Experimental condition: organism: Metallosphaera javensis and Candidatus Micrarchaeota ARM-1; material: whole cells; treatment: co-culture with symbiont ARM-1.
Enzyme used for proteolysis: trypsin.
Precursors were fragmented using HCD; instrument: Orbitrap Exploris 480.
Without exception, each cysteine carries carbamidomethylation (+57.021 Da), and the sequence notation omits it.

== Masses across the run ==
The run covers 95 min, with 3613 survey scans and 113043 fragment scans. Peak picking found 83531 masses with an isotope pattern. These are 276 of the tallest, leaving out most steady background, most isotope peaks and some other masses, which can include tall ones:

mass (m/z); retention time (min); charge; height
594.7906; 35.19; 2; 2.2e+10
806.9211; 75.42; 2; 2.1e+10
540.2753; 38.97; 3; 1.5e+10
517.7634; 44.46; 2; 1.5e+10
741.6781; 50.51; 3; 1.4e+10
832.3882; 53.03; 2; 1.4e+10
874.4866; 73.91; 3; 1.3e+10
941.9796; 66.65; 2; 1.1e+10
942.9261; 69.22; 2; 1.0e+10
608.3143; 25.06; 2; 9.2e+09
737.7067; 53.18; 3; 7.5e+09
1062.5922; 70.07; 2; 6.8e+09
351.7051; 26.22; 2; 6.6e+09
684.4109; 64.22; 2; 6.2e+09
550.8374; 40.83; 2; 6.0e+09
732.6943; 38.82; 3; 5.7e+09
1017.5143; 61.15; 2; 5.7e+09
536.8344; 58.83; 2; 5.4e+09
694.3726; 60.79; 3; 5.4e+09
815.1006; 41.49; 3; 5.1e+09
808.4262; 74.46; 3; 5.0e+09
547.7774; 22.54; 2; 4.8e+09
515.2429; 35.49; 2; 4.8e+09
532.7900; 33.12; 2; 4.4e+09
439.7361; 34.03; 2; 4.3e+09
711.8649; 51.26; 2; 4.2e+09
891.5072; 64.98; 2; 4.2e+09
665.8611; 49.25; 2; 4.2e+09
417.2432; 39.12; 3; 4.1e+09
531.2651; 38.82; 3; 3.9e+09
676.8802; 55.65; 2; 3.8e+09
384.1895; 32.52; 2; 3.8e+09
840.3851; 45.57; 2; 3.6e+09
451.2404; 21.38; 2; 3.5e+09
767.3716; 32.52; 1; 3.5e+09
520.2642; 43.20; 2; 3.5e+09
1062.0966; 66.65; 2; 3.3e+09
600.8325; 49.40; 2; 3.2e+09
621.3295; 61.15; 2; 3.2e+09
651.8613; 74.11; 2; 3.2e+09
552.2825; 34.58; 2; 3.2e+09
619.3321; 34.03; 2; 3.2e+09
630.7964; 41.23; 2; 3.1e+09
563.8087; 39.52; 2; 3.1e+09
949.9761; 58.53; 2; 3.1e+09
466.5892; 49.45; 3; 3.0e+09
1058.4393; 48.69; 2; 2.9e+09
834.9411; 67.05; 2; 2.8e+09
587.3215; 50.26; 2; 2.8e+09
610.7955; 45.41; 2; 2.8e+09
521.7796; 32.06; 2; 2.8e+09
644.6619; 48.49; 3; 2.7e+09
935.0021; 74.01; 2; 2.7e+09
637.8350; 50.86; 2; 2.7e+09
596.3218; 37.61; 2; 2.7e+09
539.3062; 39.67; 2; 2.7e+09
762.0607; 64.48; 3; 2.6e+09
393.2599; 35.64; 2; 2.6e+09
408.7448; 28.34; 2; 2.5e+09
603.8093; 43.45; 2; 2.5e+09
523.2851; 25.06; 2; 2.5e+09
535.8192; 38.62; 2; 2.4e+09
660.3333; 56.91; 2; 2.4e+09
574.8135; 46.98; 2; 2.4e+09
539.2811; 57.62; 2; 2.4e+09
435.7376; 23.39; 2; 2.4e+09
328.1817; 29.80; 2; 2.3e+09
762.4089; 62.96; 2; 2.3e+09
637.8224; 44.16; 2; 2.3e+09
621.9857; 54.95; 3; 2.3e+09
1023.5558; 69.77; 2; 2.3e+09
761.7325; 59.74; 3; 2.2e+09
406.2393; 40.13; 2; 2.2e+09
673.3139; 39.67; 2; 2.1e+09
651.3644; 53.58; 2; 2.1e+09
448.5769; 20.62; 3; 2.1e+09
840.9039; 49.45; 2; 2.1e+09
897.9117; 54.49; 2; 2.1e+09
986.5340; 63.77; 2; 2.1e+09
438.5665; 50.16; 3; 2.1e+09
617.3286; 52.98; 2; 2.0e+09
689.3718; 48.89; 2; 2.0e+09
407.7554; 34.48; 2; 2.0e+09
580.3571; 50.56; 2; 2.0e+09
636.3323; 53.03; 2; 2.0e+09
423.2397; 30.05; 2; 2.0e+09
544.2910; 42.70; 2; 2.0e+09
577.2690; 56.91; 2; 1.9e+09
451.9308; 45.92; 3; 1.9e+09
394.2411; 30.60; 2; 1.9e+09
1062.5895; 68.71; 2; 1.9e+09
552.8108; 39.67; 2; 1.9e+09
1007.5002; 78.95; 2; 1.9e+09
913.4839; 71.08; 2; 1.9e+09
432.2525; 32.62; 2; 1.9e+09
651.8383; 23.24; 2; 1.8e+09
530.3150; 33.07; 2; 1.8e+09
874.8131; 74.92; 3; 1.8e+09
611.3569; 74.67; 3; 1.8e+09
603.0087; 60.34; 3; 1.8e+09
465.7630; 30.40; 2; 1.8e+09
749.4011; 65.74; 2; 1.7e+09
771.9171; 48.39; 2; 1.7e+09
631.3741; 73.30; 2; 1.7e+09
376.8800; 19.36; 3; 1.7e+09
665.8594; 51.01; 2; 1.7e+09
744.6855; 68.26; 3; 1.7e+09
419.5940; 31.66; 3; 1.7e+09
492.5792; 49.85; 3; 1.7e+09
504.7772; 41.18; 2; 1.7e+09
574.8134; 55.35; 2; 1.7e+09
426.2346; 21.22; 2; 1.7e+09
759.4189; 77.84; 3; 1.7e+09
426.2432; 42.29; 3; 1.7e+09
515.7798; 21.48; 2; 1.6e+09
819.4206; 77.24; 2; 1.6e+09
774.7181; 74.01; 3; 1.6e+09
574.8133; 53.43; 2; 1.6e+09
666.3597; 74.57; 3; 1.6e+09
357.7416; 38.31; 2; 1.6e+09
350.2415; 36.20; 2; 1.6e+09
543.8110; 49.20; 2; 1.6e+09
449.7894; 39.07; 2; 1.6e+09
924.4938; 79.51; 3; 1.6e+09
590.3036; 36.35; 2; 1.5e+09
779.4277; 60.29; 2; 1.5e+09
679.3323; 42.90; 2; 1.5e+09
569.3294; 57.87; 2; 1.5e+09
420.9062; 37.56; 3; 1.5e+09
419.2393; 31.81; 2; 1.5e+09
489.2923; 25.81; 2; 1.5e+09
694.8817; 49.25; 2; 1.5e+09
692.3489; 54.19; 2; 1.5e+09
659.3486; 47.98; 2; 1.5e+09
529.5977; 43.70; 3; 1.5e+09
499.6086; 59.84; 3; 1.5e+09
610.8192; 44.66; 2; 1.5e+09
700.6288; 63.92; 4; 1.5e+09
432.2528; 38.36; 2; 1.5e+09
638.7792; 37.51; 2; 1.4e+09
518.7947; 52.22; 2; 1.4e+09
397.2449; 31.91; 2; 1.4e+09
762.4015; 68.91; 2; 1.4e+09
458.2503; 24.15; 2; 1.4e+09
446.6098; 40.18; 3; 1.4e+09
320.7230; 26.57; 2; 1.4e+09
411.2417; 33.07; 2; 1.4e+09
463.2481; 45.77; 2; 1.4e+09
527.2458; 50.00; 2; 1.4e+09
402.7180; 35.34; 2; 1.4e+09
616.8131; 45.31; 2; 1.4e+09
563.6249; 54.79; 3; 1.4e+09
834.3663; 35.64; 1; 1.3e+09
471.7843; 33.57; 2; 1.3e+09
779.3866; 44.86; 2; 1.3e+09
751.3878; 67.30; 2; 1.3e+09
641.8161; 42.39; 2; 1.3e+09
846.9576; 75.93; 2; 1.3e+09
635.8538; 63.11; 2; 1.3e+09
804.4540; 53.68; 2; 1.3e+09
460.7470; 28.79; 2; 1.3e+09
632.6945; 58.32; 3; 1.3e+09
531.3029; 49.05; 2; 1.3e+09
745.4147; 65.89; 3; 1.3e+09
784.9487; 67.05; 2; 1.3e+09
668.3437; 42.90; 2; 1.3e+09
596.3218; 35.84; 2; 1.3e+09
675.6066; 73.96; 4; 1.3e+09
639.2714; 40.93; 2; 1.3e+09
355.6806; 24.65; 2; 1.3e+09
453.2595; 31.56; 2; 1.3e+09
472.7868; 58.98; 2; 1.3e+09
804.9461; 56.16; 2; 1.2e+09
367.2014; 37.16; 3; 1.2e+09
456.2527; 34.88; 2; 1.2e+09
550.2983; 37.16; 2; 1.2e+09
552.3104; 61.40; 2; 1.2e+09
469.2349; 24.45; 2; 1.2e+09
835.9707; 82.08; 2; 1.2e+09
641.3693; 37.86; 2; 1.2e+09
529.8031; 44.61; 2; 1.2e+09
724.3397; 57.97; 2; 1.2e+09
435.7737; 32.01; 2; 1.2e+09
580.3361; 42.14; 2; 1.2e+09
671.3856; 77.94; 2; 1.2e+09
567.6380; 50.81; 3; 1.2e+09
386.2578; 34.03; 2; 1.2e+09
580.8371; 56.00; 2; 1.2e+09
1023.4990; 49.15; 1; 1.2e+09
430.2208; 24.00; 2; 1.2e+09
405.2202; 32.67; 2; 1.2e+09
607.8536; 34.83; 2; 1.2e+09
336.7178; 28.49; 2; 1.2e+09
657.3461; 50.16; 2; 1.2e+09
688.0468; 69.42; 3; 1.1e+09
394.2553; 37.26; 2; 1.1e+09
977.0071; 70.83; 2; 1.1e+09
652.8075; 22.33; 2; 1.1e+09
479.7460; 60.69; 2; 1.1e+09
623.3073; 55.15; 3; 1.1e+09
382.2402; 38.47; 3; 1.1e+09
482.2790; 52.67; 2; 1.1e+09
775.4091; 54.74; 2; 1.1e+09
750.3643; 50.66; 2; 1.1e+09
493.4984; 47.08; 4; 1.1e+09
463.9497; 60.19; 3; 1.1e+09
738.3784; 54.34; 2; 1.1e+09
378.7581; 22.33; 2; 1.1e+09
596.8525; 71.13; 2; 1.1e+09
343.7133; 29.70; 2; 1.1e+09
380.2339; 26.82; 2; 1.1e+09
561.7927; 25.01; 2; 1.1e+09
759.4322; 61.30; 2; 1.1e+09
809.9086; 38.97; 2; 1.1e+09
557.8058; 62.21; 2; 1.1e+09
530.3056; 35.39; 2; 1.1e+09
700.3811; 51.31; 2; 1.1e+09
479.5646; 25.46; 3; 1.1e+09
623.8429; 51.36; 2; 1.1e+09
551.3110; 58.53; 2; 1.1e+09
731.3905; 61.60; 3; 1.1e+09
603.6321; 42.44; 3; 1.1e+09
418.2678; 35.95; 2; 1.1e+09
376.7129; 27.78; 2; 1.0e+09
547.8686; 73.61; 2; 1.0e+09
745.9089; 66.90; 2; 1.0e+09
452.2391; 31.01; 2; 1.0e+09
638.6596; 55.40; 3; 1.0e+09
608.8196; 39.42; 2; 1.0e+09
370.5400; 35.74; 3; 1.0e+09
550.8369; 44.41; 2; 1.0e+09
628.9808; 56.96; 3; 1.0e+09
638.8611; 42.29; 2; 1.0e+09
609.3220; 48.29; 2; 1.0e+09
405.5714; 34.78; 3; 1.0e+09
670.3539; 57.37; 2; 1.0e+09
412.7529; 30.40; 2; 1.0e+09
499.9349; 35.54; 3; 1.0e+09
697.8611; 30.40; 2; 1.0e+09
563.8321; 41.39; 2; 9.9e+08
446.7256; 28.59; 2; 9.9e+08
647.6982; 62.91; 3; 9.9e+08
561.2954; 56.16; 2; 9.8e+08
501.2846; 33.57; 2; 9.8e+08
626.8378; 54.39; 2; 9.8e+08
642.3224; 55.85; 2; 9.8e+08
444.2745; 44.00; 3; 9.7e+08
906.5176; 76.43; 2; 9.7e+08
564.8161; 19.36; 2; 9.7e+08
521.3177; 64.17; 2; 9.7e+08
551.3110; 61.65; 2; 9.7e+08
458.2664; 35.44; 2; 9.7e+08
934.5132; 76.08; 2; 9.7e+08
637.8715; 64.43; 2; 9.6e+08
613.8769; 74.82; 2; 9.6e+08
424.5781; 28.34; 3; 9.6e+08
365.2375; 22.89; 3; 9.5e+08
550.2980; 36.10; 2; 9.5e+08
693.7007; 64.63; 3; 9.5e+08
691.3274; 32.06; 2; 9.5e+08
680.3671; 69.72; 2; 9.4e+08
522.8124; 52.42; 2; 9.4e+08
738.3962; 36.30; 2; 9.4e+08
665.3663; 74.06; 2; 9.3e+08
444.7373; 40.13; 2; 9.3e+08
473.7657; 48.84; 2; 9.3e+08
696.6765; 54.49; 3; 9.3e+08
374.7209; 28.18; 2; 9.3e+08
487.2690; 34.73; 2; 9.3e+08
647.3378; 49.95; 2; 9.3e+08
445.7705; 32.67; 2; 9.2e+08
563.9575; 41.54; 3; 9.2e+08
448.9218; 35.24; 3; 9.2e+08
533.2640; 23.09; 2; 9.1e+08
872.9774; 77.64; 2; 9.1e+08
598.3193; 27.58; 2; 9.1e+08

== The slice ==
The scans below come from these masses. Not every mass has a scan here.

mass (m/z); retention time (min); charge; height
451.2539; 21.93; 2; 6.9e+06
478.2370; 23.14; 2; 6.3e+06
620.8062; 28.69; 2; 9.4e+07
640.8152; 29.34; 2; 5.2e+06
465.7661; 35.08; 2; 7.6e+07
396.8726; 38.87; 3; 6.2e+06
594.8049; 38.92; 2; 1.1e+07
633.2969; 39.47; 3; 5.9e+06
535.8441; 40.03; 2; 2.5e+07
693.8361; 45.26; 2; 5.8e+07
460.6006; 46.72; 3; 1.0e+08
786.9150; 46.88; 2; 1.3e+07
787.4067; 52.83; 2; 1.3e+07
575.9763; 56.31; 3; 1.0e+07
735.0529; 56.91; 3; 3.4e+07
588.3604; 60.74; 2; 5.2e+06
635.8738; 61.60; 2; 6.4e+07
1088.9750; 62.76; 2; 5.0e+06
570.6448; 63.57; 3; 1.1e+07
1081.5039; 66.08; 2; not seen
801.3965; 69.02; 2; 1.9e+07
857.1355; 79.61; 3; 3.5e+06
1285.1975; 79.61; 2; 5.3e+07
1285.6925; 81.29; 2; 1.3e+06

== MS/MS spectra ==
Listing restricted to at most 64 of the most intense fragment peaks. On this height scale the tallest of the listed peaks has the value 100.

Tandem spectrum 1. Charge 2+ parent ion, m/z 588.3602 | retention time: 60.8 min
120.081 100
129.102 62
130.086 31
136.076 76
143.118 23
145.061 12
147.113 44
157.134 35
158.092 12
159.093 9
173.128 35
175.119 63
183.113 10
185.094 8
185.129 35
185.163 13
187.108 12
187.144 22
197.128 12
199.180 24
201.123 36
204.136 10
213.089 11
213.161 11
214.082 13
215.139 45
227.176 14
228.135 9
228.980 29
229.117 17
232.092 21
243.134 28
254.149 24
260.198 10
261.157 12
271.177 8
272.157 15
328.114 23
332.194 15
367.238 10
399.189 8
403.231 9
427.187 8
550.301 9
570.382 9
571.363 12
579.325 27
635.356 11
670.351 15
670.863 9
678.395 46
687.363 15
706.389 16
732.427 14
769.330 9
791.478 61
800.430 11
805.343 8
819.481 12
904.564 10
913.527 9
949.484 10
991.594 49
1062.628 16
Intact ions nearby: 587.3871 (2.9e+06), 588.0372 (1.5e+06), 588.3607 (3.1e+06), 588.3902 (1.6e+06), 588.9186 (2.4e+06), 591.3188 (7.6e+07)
Shortlist:
* LASILVQLYR - secure
Interpreted peaks: {"imm Y": 136.08, "a2": 157.13, "y1-NH3": 158.09, "y1": 175.12, "b2": 185.13, "b3-H2O": 254.15, "b3": 272.16, "b4-H2O": 367.24, "y4": 579.33, "y5": 678.40, "y6": 791.48, "y7": 904.56, "y8": 991.59, "y9": 1062.63}

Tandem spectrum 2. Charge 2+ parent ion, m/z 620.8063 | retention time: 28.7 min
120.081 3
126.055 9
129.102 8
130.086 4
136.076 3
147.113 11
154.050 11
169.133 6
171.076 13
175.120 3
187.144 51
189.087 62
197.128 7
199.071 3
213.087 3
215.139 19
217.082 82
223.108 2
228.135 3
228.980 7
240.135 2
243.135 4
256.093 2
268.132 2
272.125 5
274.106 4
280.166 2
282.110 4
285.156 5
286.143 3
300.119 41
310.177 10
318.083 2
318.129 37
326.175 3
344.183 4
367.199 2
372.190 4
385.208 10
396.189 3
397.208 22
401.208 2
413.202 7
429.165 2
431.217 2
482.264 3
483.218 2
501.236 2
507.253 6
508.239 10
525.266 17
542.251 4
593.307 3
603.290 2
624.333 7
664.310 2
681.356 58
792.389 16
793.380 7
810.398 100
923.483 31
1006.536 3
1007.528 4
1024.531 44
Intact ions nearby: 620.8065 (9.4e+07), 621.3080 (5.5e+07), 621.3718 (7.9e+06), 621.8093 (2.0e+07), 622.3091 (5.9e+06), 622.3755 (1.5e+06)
Shortlist:
* SETIEGVQSYK - secure
Interpreted peaks: {"y1-H2O": 129.10, "y1-NH3": 130.09, "imm Y": 136.08, "y1": 147.11, "internal TI-CO": 187.14, "a2": 189.09, "internal TI-H2O": 197.13, "b2-H2O": 199.07, "internal TI": 215.14, "b2": 217.08, "internal VQ": 228.14, "internal IE": 243.14, "internal GVQ": 285.16, "b3-H2O": 300.12, "y2": 310.18, "b3": 318.13, "internal ETI": 344.18, "internal GVQS": 372.19, "y3": 397.21, "b4-H2O": 413.20, "b4": 431.22, "y4-H2O": 507.25, "y4-NH3": 508.24, "y4": 525.27, "b5-H2O": 542.25, "y5": 624.33, "y6": 681.36, "y7-H2O": 792.39, "y7-NH3": 793.38, "y7": 810.40, "y8": 923.48, "y9": 1024.53}

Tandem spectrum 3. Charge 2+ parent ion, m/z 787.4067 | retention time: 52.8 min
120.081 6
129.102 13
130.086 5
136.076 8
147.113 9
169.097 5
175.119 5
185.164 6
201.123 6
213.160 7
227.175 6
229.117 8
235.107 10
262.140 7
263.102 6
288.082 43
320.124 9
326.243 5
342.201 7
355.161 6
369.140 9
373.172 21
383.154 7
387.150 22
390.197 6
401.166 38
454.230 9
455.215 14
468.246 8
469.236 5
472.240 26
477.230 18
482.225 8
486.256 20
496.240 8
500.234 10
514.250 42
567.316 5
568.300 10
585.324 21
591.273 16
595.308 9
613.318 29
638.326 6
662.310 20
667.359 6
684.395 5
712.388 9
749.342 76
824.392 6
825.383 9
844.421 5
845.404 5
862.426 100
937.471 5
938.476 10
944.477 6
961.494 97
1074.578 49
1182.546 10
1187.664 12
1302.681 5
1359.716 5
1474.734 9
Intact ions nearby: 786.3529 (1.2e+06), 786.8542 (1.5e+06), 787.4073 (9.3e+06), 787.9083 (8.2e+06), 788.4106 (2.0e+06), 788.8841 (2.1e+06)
Shortlist:
* VN(deam)GDLLVISANSQDK - secure
Interpreted peaks: {"y1-H2O": 129.10, "y1-NH3": 130.09, "y1": 147.11, "internal LV-CO": 185.16, "internal IS": 201.12, "internal LV": 213.16, "internal LL": 227.18, "internal DL": 229.12, "y2": 262.14, "internal N(deam)GD": 288.08, "internal LLV": 326.24, "internal DLL": 342.20, "b4-H2O": 369.14, "y3-NH3": 373.17, "b4": 387.15, "y3": 390.20, "internal N(deam)GDL": 401.17, "a5": 472.24, "y4": 477.23, "b5-H2O": 482.23, "b5": 500.23, "y11-H2O++": 585.32, "y5": 591.27, "b6-H2O": 595.31, "b6": 613.32, "y6": 662.31, "a7": 684.40, "b7": 712.39, "y7": 749.34, "y8-H2O": 844.42, "y8-NH3": 845.40, "y8": 862.43, "y9": 961.49, "y10": 1074.58, "y11": 1187.66, "y12": 1302.68, "y13": 1359.72, "y14": 1474.73}

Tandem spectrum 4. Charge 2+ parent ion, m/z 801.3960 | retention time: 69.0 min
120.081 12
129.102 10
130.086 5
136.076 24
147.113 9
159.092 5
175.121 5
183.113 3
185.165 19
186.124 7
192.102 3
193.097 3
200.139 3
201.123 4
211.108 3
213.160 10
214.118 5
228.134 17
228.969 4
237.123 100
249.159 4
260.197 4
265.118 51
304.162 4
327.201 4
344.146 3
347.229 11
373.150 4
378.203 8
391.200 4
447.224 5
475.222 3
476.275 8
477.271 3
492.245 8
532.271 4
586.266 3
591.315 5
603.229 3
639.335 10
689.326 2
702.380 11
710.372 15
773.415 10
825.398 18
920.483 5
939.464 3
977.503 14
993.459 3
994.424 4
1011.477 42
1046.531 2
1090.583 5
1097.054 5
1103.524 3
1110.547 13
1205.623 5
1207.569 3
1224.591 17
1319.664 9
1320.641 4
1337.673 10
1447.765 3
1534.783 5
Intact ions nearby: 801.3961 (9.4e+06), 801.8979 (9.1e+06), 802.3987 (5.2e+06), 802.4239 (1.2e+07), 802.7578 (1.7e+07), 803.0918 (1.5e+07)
Shortlist:
* TYLNVWDAYESLK - secure
Interpreted peaks: {"y1-H2O": 129.10, "y1-NH3": 130.09, "imm Y": 136.08, "y1": 147.11, "imm W": 159.09, "internal SL-H2O": 183.11, "internal NV-CO": 186.12, "internal LN-CO": 200.14, "internal SL": 201.12, "internal NV": 214.12, "internal LN": 228.13, "a2": 237.12, "y2": 260.20, "b2": 265.12, "internal LNV": 327.20, "y3": 347.23, "internal WDA": 373.15, "b3": 378.20, "internal YLN": 391.20, "b4-NH3": 475.22, "y4": 476.28, "b4": 492.25, "b5": 591.32, "y5": 639.34, "y6": 710.37, "y7": 825.40, "y8-H2O": 993.46, "y8": 1011.48, "y9": 1110.55, "y10-NH3": 1207.57, "y10": 1224.59, "y11-H2O": 1319.66, "y11-NH3": 1320.64, "y11": 1337.67}

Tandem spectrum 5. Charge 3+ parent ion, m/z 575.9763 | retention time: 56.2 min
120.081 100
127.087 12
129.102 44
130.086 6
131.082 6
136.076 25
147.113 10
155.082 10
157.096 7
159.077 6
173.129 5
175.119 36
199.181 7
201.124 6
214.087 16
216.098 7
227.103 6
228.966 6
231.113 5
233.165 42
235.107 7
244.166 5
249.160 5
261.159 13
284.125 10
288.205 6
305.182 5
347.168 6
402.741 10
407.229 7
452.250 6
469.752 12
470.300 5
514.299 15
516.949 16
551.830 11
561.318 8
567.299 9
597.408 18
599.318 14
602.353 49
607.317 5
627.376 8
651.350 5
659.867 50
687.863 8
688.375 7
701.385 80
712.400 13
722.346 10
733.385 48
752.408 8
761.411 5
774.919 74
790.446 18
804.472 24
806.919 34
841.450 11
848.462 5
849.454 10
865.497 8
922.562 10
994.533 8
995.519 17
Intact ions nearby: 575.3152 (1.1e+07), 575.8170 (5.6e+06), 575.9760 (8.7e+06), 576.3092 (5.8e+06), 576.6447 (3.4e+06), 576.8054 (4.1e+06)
Shortlist:
* IFM(ox)DTYWRPVIIR - secure
Interpreted peaks: {"imm F": 120.08, "imm Y": 136.08, "y1": 175.12, "a2": 233.17, "b2": 261.16, "y2": 288.21, "y7++": 470.30, "y8++": 551.83, "y5": 597.41, "y9++": 602.35, "y10-NH3++": 651.35, "y10++": 659.87, "y11-CH4SO++": 701.39, "y11++": 733.39, "y12-CH4SO++": 774.92, "y12++": 806.92, "y7-NH3": 922.56}

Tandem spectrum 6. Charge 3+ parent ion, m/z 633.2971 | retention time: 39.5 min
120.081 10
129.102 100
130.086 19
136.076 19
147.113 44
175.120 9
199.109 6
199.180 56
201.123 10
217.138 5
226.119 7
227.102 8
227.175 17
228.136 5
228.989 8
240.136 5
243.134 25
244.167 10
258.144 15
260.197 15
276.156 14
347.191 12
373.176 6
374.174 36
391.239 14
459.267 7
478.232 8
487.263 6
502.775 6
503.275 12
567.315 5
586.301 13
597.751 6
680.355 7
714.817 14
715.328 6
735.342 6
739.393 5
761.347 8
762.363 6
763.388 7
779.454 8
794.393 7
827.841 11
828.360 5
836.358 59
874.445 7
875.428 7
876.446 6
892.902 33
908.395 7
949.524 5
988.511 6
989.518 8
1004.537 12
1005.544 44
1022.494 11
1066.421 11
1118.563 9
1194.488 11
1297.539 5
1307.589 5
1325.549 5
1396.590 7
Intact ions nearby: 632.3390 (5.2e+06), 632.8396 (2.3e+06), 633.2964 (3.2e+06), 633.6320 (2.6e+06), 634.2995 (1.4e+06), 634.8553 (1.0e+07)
Shortlist:
* ILNEMRDQYEQMAEK - secure
Interpreted peaks: {"y1-H2O": 129.10, "y1-NH3": 130.09, "imm Y": 136.08, "y1": 147.11, "a2": 199.18, "b2": 227.18, "y2-H2O": 258.14, "y2": 276.16, "y3": 347.19, "y4": 478.23, "y11++": 714.82, "y6": 735.34, "b6-H2O": 739.39, "y13-NH3++": 827.84, "y13++": 836.36, "y14++": 892.90}

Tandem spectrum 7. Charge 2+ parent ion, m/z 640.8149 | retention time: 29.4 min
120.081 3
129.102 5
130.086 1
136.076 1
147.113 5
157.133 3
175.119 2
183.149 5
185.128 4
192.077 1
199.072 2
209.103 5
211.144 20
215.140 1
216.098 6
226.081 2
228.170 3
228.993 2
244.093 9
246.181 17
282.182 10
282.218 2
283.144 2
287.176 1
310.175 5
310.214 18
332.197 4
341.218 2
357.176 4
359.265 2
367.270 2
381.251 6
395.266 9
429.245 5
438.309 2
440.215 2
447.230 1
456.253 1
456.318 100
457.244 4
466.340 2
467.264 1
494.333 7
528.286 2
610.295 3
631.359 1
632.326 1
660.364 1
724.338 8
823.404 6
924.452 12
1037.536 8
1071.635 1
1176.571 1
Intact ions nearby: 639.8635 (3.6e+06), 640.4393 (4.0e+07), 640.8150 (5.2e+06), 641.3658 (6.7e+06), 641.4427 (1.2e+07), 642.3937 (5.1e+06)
Shortlist:
* NELTVNYNSAR - secure
Interpreted peaks: {"imm Y": 136.08, "y1": 175.12, "a2": 216.10, "b2-H2O": 226.08, "b2": 244.09, "b3": 357.18, "b4-H2O": 440.22, "y4": 447.23, "y5": 610.30, "y6": 724.34, "y7": 823.40, "y8": 924.45, "y9": 1037.54}

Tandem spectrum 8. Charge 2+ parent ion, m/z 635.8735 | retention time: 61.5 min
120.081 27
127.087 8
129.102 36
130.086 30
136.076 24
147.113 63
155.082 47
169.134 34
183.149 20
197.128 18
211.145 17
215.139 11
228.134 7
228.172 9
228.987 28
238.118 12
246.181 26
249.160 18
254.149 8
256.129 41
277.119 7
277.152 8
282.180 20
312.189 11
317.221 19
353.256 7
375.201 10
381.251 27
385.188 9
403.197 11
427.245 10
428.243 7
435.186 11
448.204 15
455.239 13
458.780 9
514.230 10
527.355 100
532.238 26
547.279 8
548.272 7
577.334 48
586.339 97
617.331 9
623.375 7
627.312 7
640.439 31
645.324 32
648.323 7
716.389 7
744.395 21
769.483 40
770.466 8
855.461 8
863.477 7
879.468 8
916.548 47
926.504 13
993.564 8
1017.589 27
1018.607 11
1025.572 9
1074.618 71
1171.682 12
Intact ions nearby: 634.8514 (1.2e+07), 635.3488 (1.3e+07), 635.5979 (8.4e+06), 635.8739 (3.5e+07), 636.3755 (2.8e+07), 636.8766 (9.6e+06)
Shortlist:
* VPGTFEIPLAVK - secure
Interpreted peaks: {"imm F": 120.08, "internal PG-CO": 127.09, "y1-H2O": 129.10, "y1-NH3": 130.09, "y1": 147.11, "internal PG": 155.08, "a2": 169.13, "internal IP-CO": 183.15, "b2": 197.13, "internal IP": 211.15, "y2-H2O": 228.17, "internal PGT-H2O": 238.12, "y2": 246.18, "b3": 254.15, "internal PGT": 256.13, "internal FE": 277.12, "internal PLA": 282.18, "y3": 317.22, "internal PLAV": 381.25, "internal PGTF": 403.20, "internal GTFE": 435.19, "y8++": 458.78, "y5": 527.36, "internal PGTFE": 532.24, "y11-H2O++": 577.33, "y11++": 586.34, "y6": 640.44, "internal PGTFEI": 645.32, "b7": 744.40, "y7": 769.48, "y8": 916.55, "y9": 1017.59, "b10": 1025.57, "y10": 1074.62, "y11": 1171.68}

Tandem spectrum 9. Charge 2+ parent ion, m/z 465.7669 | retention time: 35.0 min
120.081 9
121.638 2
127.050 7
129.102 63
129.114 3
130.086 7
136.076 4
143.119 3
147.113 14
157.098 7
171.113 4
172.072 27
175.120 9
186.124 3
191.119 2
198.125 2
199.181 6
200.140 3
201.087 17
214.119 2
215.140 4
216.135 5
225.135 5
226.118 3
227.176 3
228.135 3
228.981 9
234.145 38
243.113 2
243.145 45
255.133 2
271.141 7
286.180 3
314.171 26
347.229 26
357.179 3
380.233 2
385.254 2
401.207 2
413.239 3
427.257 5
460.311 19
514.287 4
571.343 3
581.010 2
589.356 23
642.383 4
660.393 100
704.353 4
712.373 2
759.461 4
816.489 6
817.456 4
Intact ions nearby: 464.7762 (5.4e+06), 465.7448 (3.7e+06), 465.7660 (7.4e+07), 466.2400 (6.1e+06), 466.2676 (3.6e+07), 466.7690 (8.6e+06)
Shortlist:
* GGGVAEILSK - secure
Interpreted peaks: {"y1-H2O": 129.10, "y1-NH3": 130.09, "internal VA-CO": 143.12, "y1": 147.11, "internal GV": 157.10, "internal VA": 171.11, "b3": 172.07, "internal IL-CO": 199.18, "internal AE": 201.09, "internal GGV": 214.12, "y2-H2O": 216.14, "internal IL": 227.18, "internal GVA": 228.14, "y2": 234.15, "a4": 243.15, "b4": 271.14, "y5-H2O++": 286.18, "internal AEI": 314.17, "y3": 347.23, "internal GVAE": 357.18, "y7++": 380.23, "internal VAEI": 413.24, "internal AEIL": 427.26, "y4": 460.31, "y5-H2O": 571.34, "y5": 589.36, "y6-H2O": 642.38, "y6": 660.39, "y7": 759.46, "y8": 816.49}

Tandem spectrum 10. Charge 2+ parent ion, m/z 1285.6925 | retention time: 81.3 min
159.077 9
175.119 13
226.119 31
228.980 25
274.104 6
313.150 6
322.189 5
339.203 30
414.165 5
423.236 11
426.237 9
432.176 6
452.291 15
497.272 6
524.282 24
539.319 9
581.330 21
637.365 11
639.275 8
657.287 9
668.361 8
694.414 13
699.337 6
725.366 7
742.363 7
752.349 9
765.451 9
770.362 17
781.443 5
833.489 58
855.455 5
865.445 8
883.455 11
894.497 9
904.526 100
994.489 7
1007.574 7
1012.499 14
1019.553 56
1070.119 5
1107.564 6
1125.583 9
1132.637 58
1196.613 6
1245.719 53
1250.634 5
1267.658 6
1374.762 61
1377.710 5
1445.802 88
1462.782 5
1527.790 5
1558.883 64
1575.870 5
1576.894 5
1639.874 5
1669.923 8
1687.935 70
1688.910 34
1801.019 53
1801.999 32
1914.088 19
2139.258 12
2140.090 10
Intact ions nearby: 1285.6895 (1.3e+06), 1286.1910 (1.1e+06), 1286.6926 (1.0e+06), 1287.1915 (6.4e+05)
Shortlist:
* ASN(deam)ASPQLLELAELLDAPVITTFR - secure
Interpreted peaks: {"b2": 159.08, "y1": 175.12, "internal PQ": 226.12, "b3": 274.10, "internal SPQ": 313.15, "y2": 322.19, "internal PQL": 339.20, "b5-H2O": 414.17, "y3": 423.24, "internal SPQL": 426.24, "b5": 432.18, "internal PQLL": 452.29, "y4": 524.28, "internal PQLLE": 581.33, "y5": 637.37, "b7-H2O": 639.28, "b7": 657.29, "internal PQLLEL": 694.41, "b8-H2O": 752.35, "b8": 770.36, "y7": 833.49, "a9": 855.46, "b9-H2O": 865.45, "b9": 883.46, "y8": 904.53, "b10-H2O": 994.49, "b10": 1012.50, "y9": 1019.55, "y19++": 1070.12, "b11-H2O": 1107.56, "b11": 1125.58, "y10": 1132.64, "b12": 1196.61, "y11": 1245.72, "y12": 1374.76, "y13": 1445.80, "y14": 1558.88, "y15-H2O": 1669.92, "y15": 1687.94, "y16": 1801.02, "y17": 1914.09}

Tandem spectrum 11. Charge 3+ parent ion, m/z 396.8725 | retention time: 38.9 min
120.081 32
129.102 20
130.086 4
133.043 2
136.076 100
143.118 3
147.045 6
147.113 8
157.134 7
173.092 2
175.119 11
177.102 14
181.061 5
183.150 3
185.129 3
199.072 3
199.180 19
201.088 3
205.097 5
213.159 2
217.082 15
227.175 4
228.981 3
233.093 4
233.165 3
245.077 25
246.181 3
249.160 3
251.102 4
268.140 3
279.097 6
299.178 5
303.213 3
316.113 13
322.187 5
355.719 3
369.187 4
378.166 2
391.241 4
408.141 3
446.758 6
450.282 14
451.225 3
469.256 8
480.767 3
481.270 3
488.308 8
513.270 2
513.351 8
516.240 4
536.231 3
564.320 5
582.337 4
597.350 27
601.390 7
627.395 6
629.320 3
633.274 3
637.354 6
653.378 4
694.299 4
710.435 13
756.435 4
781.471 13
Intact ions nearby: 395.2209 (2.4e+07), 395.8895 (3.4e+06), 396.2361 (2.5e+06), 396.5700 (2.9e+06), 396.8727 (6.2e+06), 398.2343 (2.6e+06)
Shortlist:
* YDEALFFRK - secure
Interpreted peaks: {"imm F": 120.08, "y1-H2O": 129.10, "y1-NH3": 130.09, "imm Y": 136.08, "y1": 147.11, "internal AL-CO": 157.13, "internal EA-CO": 173.09, "internal AL": 185.13, "internal EA": 201.09, "internal DE-CO": 217.08, "internal DE": 245.08, "a2": 251.10, "b2": 279.10, "y4++": 299.18, "y2": 303.21, "internal DEA": 316.11, "y5++": 355.72, "y6++": 391.24, "b3": 408.14, "y7-H2O++": 446.76, "y3": 450.28, "y8++": 513.27, "y4": 597.35, "y5": 710.44, "y6": 781.47}

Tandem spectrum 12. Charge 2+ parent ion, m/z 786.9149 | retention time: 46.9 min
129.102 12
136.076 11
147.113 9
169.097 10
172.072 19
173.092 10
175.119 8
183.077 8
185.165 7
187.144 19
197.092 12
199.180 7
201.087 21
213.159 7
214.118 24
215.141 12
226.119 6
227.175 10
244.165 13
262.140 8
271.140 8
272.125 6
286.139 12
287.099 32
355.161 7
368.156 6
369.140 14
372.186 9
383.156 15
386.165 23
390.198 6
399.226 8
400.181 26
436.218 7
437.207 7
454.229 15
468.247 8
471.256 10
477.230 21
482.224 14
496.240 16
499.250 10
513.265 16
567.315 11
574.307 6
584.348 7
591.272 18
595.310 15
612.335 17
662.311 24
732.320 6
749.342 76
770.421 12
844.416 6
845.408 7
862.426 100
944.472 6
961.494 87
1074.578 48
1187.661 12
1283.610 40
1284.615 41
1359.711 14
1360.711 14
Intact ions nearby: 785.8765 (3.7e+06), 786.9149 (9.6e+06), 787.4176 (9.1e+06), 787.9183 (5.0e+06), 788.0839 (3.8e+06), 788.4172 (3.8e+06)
Against scan 3, this peptide measures about 0.98 Da lighter. The peaks in common include that scan's y5, y6, y7, y8, y9, y10, y11 and y13. Shifted by that mass: that scan's b4 to 386.17, b5 to 499.25, b6 to 612.34.
Shortlist:
* VNGDLLVISANSQDK - secure
Interpreted peaks: {"y1-H2O": 129.10, "y1": 147.11, "internal NG": 172.07, "internal LV-CO": 185.17, "b2-NH3": 197.09, "internal LL-CO": 199.18, "internal LV": 213.16, "b2": 214.12, "internal LL": 227.18, "y2": 262.14, "b3": 271.14, "internal GDL": 286.14, "internal NGD": 287.10, "b4-H2O": 368.16, "b4-NH3": 369.14, "y3-H2O": 372.19, "b4": 386.17, "y3": 390.20, "internal GDLL": 399.23, "internal NGDL": 400.18, "a5": 471.26, "y4": 477.23, "b5-NH3": 482.22, "b5": 499.25, "y5": 591.27, "b6-NH3": 595.31, "b6": 612.34, "y6": 662.31, "y7-NH3": 732.32, "y7": 749.34, "y8-H2O": 844.42, "y8": 862.43, "y9-NH3": 944.47, "y9": 961.49, "y10": 1074.58, "y11": 1187.66, "y13": 1359.71, "y13 13C": 1360.71}

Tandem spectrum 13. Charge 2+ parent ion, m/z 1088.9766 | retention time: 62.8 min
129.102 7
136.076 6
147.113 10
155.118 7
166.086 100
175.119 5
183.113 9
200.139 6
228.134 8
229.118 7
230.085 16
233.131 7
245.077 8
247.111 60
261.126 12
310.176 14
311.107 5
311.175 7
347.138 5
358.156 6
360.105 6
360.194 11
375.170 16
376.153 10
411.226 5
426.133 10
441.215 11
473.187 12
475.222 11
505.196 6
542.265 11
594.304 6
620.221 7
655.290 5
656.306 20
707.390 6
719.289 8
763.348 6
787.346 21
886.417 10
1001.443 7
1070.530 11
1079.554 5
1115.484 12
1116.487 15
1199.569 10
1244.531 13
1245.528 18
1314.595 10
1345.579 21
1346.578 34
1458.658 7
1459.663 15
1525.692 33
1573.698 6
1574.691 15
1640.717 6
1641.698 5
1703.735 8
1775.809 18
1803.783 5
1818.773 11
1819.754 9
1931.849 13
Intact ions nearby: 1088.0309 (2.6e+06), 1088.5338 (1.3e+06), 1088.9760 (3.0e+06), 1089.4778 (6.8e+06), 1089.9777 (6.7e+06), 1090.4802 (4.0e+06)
Shortlist:
* VM(ox)LDEDLTEN(deam)DVMNVMYK at M+1 - uncertain
* VM(ox)LDEDLTENDVMN(deam)VMYK at M+1 - uncertain
Interpreted peaks, assuming the first: {"y1-H2O": 129.10, "imm Y": 136.08, "y1": 147.11, "b2-CH4SO": 183.11, "b2": 247.11, "y2": 310.18, "b3": 360.19, "b4-CH4SO": 411.23, "y3": 441.22, "b4": 475.22, "b6-CH4SO": 655.29, "b6": 719.29}

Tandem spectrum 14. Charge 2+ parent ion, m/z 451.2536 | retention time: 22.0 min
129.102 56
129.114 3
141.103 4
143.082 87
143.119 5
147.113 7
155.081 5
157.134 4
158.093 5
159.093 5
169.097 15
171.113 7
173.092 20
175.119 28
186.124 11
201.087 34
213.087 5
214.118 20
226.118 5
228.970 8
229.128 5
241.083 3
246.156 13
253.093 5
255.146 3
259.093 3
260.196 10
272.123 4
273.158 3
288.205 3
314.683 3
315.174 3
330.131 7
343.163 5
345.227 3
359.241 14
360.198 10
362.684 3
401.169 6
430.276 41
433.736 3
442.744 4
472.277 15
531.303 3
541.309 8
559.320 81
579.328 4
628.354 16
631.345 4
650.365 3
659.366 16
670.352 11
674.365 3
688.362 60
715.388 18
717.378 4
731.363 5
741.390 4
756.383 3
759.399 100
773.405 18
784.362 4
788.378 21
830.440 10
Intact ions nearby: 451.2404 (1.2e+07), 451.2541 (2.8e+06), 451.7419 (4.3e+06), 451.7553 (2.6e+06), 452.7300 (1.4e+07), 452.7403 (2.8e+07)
Shortlist:
* KNWLGGAR - probable
Interpreted peaks: {"imm R": 129.11, "y1-NH3": 158.09, "imm W": 159.09, "y1": 175.12, "b2-NH3": 226.12, "y2-NH3": 229.13, "y2": 246.16, "y4": 360.20, "p-NH3++": 442.74, "y6": 659.37, "y7-NH3": 756.38, "y7": 773.41}

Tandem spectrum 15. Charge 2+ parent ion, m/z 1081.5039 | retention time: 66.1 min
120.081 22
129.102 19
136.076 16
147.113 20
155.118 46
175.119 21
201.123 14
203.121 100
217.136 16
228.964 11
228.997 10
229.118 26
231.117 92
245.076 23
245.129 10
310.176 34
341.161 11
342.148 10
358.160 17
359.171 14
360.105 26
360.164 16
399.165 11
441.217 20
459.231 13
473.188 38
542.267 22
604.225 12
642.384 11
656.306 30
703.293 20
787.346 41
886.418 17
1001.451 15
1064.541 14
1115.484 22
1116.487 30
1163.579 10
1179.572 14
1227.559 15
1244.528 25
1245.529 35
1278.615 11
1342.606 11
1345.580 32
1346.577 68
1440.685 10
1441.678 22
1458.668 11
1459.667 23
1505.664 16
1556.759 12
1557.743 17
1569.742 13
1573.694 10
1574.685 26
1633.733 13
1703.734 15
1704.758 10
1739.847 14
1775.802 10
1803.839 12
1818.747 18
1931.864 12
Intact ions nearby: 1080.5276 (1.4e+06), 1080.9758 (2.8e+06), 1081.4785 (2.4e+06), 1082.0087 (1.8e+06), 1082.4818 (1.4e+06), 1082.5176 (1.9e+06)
Shortlist:
* VMLDEDLTENDVMNVMYK at M+3 - uncertain
Interpreted peaks: {"y1-H2O": 129.10, "imm Y": 136.08, "y1": 147.11, "a2": 203.12, "b2": 231.12, "y2": 310.18, "internal LDE": 358.16, "internal DED": 360.11, "y3": 441.22, "b4": 459.23, "internal LDED": 473.19, "b6": 703.29, "b13": 1505.66}

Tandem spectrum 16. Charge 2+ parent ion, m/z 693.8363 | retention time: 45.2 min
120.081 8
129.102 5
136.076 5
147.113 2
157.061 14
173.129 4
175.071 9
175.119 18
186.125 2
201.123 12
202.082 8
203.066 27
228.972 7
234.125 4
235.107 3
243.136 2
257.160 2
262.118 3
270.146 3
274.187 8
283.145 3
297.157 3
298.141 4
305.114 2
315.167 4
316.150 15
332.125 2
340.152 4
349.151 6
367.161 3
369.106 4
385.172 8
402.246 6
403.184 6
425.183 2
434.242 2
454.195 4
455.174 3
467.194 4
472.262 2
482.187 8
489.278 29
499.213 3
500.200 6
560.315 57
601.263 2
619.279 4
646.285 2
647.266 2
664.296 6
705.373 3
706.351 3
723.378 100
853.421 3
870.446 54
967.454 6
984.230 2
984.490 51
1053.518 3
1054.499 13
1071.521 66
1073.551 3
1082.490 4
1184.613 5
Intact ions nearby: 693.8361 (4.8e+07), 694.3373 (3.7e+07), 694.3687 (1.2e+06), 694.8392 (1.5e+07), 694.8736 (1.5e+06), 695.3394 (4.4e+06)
Shortlist:
* SDLSNFYASQVR - secure
Interpreted peaks: {"imm F": 120.08, "imm Y": 136.08, "internal LS-CO": 173.13, "a2": 175.07, "y1": 175.12, "internal LS": 201.12, "internal SN": 202.08, "b2": 203.07, "internal NF-CO": 234.13, "internal YA": 235.11, "y2-NH3": 257.16, "internal NF": 262.12, "y2": 274.19, "internal LSN-H2O": 297.16, "b3-H2O": 298.14, "internal LSN": 315.17, "b3": 316.15, "internal SNF": 349.15, "b4-H2O": 385.17, "y3": 402.25, "b4": 403.18, "internal NFY": 425.18, "y4": 489.28, "b5-H2O": 499.21, "b5-NH3": 500.20, "y5": 560.32, "b6-H2O": 646.29, "b6-NH3": 647.27, "b6": 664.30, "y6-H2O": 705.37, "y6-NH3": 706.35, "y6": 723.38, "y7-NH3": 853.42, "y7": 870.45, "y8-NH3": 967.45, "y8": 984.49, "y9-H2O": 1053.52, "y9-NH3": 1054.50, "y9": 1071.52, "y10": 1184.61}

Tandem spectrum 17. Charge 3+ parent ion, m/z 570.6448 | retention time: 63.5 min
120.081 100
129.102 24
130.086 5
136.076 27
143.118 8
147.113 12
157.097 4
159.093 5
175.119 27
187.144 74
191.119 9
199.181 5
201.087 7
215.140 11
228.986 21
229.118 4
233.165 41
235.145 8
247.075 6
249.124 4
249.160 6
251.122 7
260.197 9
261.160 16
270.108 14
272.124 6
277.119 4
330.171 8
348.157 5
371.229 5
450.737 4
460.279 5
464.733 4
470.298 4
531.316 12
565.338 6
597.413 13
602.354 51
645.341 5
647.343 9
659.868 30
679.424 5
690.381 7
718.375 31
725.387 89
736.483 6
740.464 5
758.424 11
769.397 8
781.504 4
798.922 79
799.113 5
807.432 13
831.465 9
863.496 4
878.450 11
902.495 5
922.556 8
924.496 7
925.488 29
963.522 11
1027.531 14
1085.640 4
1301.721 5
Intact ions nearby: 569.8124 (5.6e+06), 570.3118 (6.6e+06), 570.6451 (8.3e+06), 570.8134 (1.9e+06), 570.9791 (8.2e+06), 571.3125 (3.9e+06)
Relative to scan 5, the neutral mass is about 15.99 Da lighter. Shared peaks include scan 5's b2, y1, y5, y7++, y9++ and y10++. Moved by the same mass, divided by the ion's charge: scan 5's y11++ to 725.39, y12++ to 798.92.
Shortlist:
* IFMDTYWRPVIIR - secure
Interpreted peaks: {"imm F": 120.08, "imm Y": 136.08, "imm W": 159.09, "y1": 175.12, "a2": 233.17, "internal MD": 247.08, "b2": 261.16, "y7++": 470.30, "y5": 597.41, "y9++": 602.35, "y10++": 659.87, "y11++": 725.39, "y6-NH3": 736.48, "y12++": 798.92, "y7-NH3": 922.56}

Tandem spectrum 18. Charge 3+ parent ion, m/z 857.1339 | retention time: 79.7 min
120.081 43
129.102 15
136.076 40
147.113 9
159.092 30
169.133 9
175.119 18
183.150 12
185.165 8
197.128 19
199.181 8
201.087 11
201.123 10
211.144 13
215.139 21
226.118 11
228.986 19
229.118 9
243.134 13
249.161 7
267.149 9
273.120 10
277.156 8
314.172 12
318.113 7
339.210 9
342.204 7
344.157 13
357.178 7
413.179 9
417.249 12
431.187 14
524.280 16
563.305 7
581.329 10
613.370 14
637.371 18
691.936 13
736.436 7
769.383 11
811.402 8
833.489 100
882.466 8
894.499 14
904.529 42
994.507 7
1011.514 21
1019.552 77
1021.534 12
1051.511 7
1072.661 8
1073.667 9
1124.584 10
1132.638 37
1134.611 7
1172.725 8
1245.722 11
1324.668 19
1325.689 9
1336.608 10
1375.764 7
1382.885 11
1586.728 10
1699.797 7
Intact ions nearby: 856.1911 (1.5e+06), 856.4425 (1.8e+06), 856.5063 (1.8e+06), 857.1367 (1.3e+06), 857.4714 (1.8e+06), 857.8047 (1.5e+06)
Relative to scan 10, the neutral mass is about 0.99 Da lighter. Shared peaks include that scan's y1, y4, y5, y7, y8, y9, y10 and y11. Shifted by that mass: that scan's b3 to 273.12, b5 to 431.19, b8 to 769.38, b9 to 882.47, b10 to 1011.51.
Shortlist:
* ASNASPQLLELAELLDAPVITTFR - secure
Interpreted peaks: {"imm F": 120.08, "internal PV-CO": 169.13, "y1": 175.12, "internal PV": 197.13, "internal AE": 201.09, "internal LD-CO": 201.12, "internal IT": 215.14, "internal PQ": 226.12, "internal LD": 229.12, "internal LE": 243.13, "b3": 273.12, "internal ELA": 314.17, "internal LLD": 342.20, "b4": 344.16, "b5-H2O": 413.18, "y7++": 417.25, "b5": 431.19, "y4": 524.28, "internal PQLLE": 581.33, "y5": 637.37, "y6": 736.44, "b8": 769.38, "y7": 833.49, "b9": 882.47, "y8": 904.53, "b10": 1011.51, "y9": 1019.55, "b11": 1124.58, "y10": 1132.64, "y11": 1245.72, "b13": 1324.67}

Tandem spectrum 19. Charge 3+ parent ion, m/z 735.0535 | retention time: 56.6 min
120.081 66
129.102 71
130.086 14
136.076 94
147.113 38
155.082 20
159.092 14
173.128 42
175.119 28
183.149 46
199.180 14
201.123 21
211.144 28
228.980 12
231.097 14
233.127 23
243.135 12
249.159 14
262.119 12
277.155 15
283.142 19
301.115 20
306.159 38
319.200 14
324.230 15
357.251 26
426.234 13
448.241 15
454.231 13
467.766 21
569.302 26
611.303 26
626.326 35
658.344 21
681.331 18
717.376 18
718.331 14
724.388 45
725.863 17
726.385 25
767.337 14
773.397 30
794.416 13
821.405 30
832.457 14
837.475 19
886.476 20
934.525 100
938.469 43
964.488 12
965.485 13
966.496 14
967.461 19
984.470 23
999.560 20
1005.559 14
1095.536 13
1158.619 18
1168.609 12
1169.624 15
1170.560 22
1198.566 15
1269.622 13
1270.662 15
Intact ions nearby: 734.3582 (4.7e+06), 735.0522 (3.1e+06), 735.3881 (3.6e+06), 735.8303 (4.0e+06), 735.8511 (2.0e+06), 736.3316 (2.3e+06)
Shortlist:
* KFGQGYISGPYAPILYETAK - secure
Interpreted peaks: {"imm F": 120.08, "y1-H2O": 129.10, "y1-NH3": 130.09, "imm Y": 136.08, "y1": 147.11, "internal GP": 155.08, "internal PI-CO": 183.15, "y2-NH3": 201.12, "internal PI": 211.14, "internal ET": 231.10, "internal YI-CO": 249.16, "internal YI": 277.16, "y5++": 306.16, "y3": 319.20, "internal PIL": 324.23, "y4": 448.24, "y8++": 467.77, "y5": 611.30, "b6": 681.33, "internal PILYET": 717.38, "y6": 724.39, "b7": 794.42, "y7": 837.48, "y8": 934.53, "b9": 938.47, "y18++": 964.49, "y9": 1005.56, "y10": 1168.61, "b12": 1269.62}

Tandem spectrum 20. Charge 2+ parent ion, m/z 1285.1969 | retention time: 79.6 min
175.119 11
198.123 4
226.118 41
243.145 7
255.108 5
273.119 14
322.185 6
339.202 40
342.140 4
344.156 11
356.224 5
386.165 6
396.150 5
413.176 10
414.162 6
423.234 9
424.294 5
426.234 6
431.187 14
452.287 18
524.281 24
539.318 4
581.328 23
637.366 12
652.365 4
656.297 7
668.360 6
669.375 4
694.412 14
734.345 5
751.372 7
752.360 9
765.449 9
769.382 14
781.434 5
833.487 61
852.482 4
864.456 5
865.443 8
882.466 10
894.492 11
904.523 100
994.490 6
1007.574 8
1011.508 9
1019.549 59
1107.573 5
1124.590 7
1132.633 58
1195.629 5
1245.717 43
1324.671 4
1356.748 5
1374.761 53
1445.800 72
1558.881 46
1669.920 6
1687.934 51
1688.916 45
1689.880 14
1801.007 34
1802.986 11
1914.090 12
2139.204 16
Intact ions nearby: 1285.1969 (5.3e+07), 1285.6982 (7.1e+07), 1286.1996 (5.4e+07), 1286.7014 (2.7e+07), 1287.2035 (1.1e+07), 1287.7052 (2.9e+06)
Same neutral mass as scan 18, at another charge and at about the same time. Shared peaks include scan 18's y1, y4, y5, y7, y8, y9, y10 and y11.
Shortlist:
* ASNASPQLLELAELLDAPVITTFR - secure
Interpreted peaks: {"y1": 175.12, "internal PQ-CO": 198.12, "internal PQ": 226.12, "b3-H2O": 255.11, "b3": 273.12, "y2": 322.19, "internal PQL": 339.20, "b4": 344.16, "b5-H2O": 413.18, "b5-NH3": 414.16, "y3": 423.23, "internal SPQL": 426.23, "b5": 431.19, "internal PQLL": 452.29, "y4": 524.28, "internal PQLLE": 581.33, "y5": 637.37, "b7": 656.30, "internal PQLLEL": 694.41, "b8-H2O": 751.37, "b8-NH3": 752.36, "b8": 769.38, "y7": 833.49, "b9-H2O": 864.46, "b9-NH3": 865.44, "b9": 882.47, "y8": 904.52, "b10-NH3": 994.49, "b10": 1011.51, "y9": 1019.55, "b11-NH3": 1107.57, "b11": 1124.59, "y10": 1132.63, "b12": 1195.63, "y11": 1245.72, "b13": 1324.67, "y12-H2O": 1356.75, "y12": 1374.76, "y13": 1445.80, "y14": 1558.88, "y15-H2O": 1669.92, "y15": 1687.93, "y16": 1801.01, "y17": 1914.09, "y19": 2139.20}

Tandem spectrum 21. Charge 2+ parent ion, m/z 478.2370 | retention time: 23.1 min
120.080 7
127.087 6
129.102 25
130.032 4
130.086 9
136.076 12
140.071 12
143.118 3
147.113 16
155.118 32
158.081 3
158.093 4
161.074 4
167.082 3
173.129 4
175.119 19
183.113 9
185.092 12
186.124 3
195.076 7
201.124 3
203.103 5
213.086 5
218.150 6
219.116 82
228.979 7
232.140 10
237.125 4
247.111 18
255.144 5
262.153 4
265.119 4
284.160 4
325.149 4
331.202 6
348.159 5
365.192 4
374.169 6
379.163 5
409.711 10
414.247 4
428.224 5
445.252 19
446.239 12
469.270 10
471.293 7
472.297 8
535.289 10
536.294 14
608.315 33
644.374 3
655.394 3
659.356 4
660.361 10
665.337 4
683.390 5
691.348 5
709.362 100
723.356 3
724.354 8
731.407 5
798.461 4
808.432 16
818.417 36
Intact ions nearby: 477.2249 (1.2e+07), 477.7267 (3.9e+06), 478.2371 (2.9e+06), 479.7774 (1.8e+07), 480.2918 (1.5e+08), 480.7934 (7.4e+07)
Shortlist:
* M(ox)VTYNVGR - secure
Interpreted peaks: {"imm Y": 136.08, "y1-NH3": 158.09, "internal VT-CO": 173.13, "y1": 175.12, "b2-CH4SO": 183.11, "internal VT": 201.12, "a2": 219.12, "y2": 232.14, "internal TY-CO": 237.13, "b2": 247.11, "internal TY": 265.12, "b3-CH4SO": 284.16, "b3": 348.16, "internal TYN": 379.16, "y4-NH3": 428.22, "y4": 445.25, "p-CH4SO++": 446.24, "y5": 608.32, "y6-H2O": 691.35, "y6": 709.36, "y7": 808.43}

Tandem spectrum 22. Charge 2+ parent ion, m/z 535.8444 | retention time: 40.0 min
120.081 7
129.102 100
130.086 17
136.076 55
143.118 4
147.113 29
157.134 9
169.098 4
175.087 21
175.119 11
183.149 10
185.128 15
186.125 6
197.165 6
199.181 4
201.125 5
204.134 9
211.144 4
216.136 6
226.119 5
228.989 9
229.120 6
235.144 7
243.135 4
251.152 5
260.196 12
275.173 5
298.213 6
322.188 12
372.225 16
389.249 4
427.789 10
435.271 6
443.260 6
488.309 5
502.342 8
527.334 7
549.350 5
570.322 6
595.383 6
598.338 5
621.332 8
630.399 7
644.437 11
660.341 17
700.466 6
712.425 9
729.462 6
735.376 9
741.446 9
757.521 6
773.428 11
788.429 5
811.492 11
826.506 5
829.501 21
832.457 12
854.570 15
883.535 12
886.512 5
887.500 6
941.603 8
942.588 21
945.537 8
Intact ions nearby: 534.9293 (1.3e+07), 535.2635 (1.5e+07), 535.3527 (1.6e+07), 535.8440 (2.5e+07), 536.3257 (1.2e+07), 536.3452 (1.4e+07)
Shortlist:
* KLELVEVIK - secure
Interpreted peaks: {"y1-H2O": 129.10, "y1-NH3": 130.09, "y1": 147.11, "y2": 260.20, "y4": 488.31, "p-NH3++": 527.33, "y6": 700.47, "b6": 712.43, "b7": 811.49, "y7": 829.50, "y8": 942.59}
Looks chimeric with: KSPISLALIK [z=2] - b2 216.14, y6 644.44, y7 757.52, y8 854.57, y9 941.60

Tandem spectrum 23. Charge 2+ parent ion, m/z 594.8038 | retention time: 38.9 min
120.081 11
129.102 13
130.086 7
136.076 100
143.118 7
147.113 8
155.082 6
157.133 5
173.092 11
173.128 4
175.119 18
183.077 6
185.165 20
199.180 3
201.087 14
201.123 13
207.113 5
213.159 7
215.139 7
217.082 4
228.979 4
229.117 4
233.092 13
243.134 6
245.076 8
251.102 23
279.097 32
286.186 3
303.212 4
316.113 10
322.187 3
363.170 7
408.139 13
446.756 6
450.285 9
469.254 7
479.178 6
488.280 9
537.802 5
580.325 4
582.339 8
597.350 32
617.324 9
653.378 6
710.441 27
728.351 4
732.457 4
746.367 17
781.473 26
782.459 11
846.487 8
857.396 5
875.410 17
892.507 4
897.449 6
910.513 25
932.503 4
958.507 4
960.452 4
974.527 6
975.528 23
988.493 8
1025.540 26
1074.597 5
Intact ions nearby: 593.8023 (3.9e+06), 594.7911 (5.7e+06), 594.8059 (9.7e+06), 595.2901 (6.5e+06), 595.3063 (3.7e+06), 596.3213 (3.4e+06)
The same neutral mass as scan 11, in a different charge state and at about the same time. Shared peaks include scan 11's b2, b3, y1, y2, y3, y4, y5 and y6.
Shortlist:
* YDEALFFRK - secure
Interpreted peaks: {"imm F": 120.08, "y1-H2O": 129.10, "y1-NH3": 130.09, "imm Y": 136.08, "y1": 147.11, "internal EA-CO": 173.09, "internal EA-H2O": 183.08, "internal EA": 201.09, "internal DE-CO": 217.08, "internal DE": 245.08, "a2": 251.10, "b2": 279.10, "y2-NH3": 286.19, "y2": 303.21, "internal DEA": 316.11, "b3": 408.14, "y7-H2O++": 446.76, "y3": 450.29, "b4": 479.18, "y4-NH3": 580.33, "y4": 597.35, "y5": 710.44, "y6": 781.47, "y7-H2O": 892.51, "y7": 910.51, "y8": 1025.54}

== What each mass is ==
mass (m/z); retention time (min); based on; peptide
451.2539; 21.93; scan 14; KNWLGGAR
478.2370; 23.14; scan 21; M(ox)VTYNVGR
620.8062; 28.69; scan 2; SETIEGVQSYK
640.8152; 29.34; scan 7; NELTVNYNSAR
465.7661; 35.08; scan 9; GGGVAEILSK
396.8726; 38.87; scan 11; YDEALFFRK
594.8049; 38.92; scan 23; YDEALFFRK
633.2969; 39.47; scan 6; ILNEMRDQYEQMAEK
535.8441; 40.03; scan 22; KLELVEVIK
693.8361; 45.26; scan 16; SDLSNFYASQVR
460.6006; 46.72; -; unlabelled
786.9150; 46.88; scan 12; VNGDLLVISANSQDK
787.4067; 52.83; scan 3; VN(deam)GDLLVISANSQDK
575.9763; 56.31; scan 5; IFM(ox)DTYWRPVIIR
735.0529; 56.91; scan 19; KFGQGYISGPYAPILYETAK
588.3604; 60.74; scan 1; LASILVQLYR
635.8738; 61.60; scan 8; VPGTFEIPLAVK
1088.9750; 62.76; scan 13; VM(ox)LDEDLTEN(deam)DVMNVMYK at M+1 (only a guess)
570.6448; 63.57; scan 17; IFMDTYWRPVIIR
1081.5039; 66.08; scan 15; VMLDEDLTENDVMNVMYK at M+3 (uncertain)
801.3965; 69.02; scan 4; TYLNVWDAYESLK
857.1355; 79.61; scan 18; ASNASPQLLELAELLDAPVITTFR
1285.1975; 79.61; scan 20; ASNASPQLLELAELLDAPVITTFR
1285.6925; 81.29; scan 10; ASN(deam)ASPQLLELAELLDAPVITTFR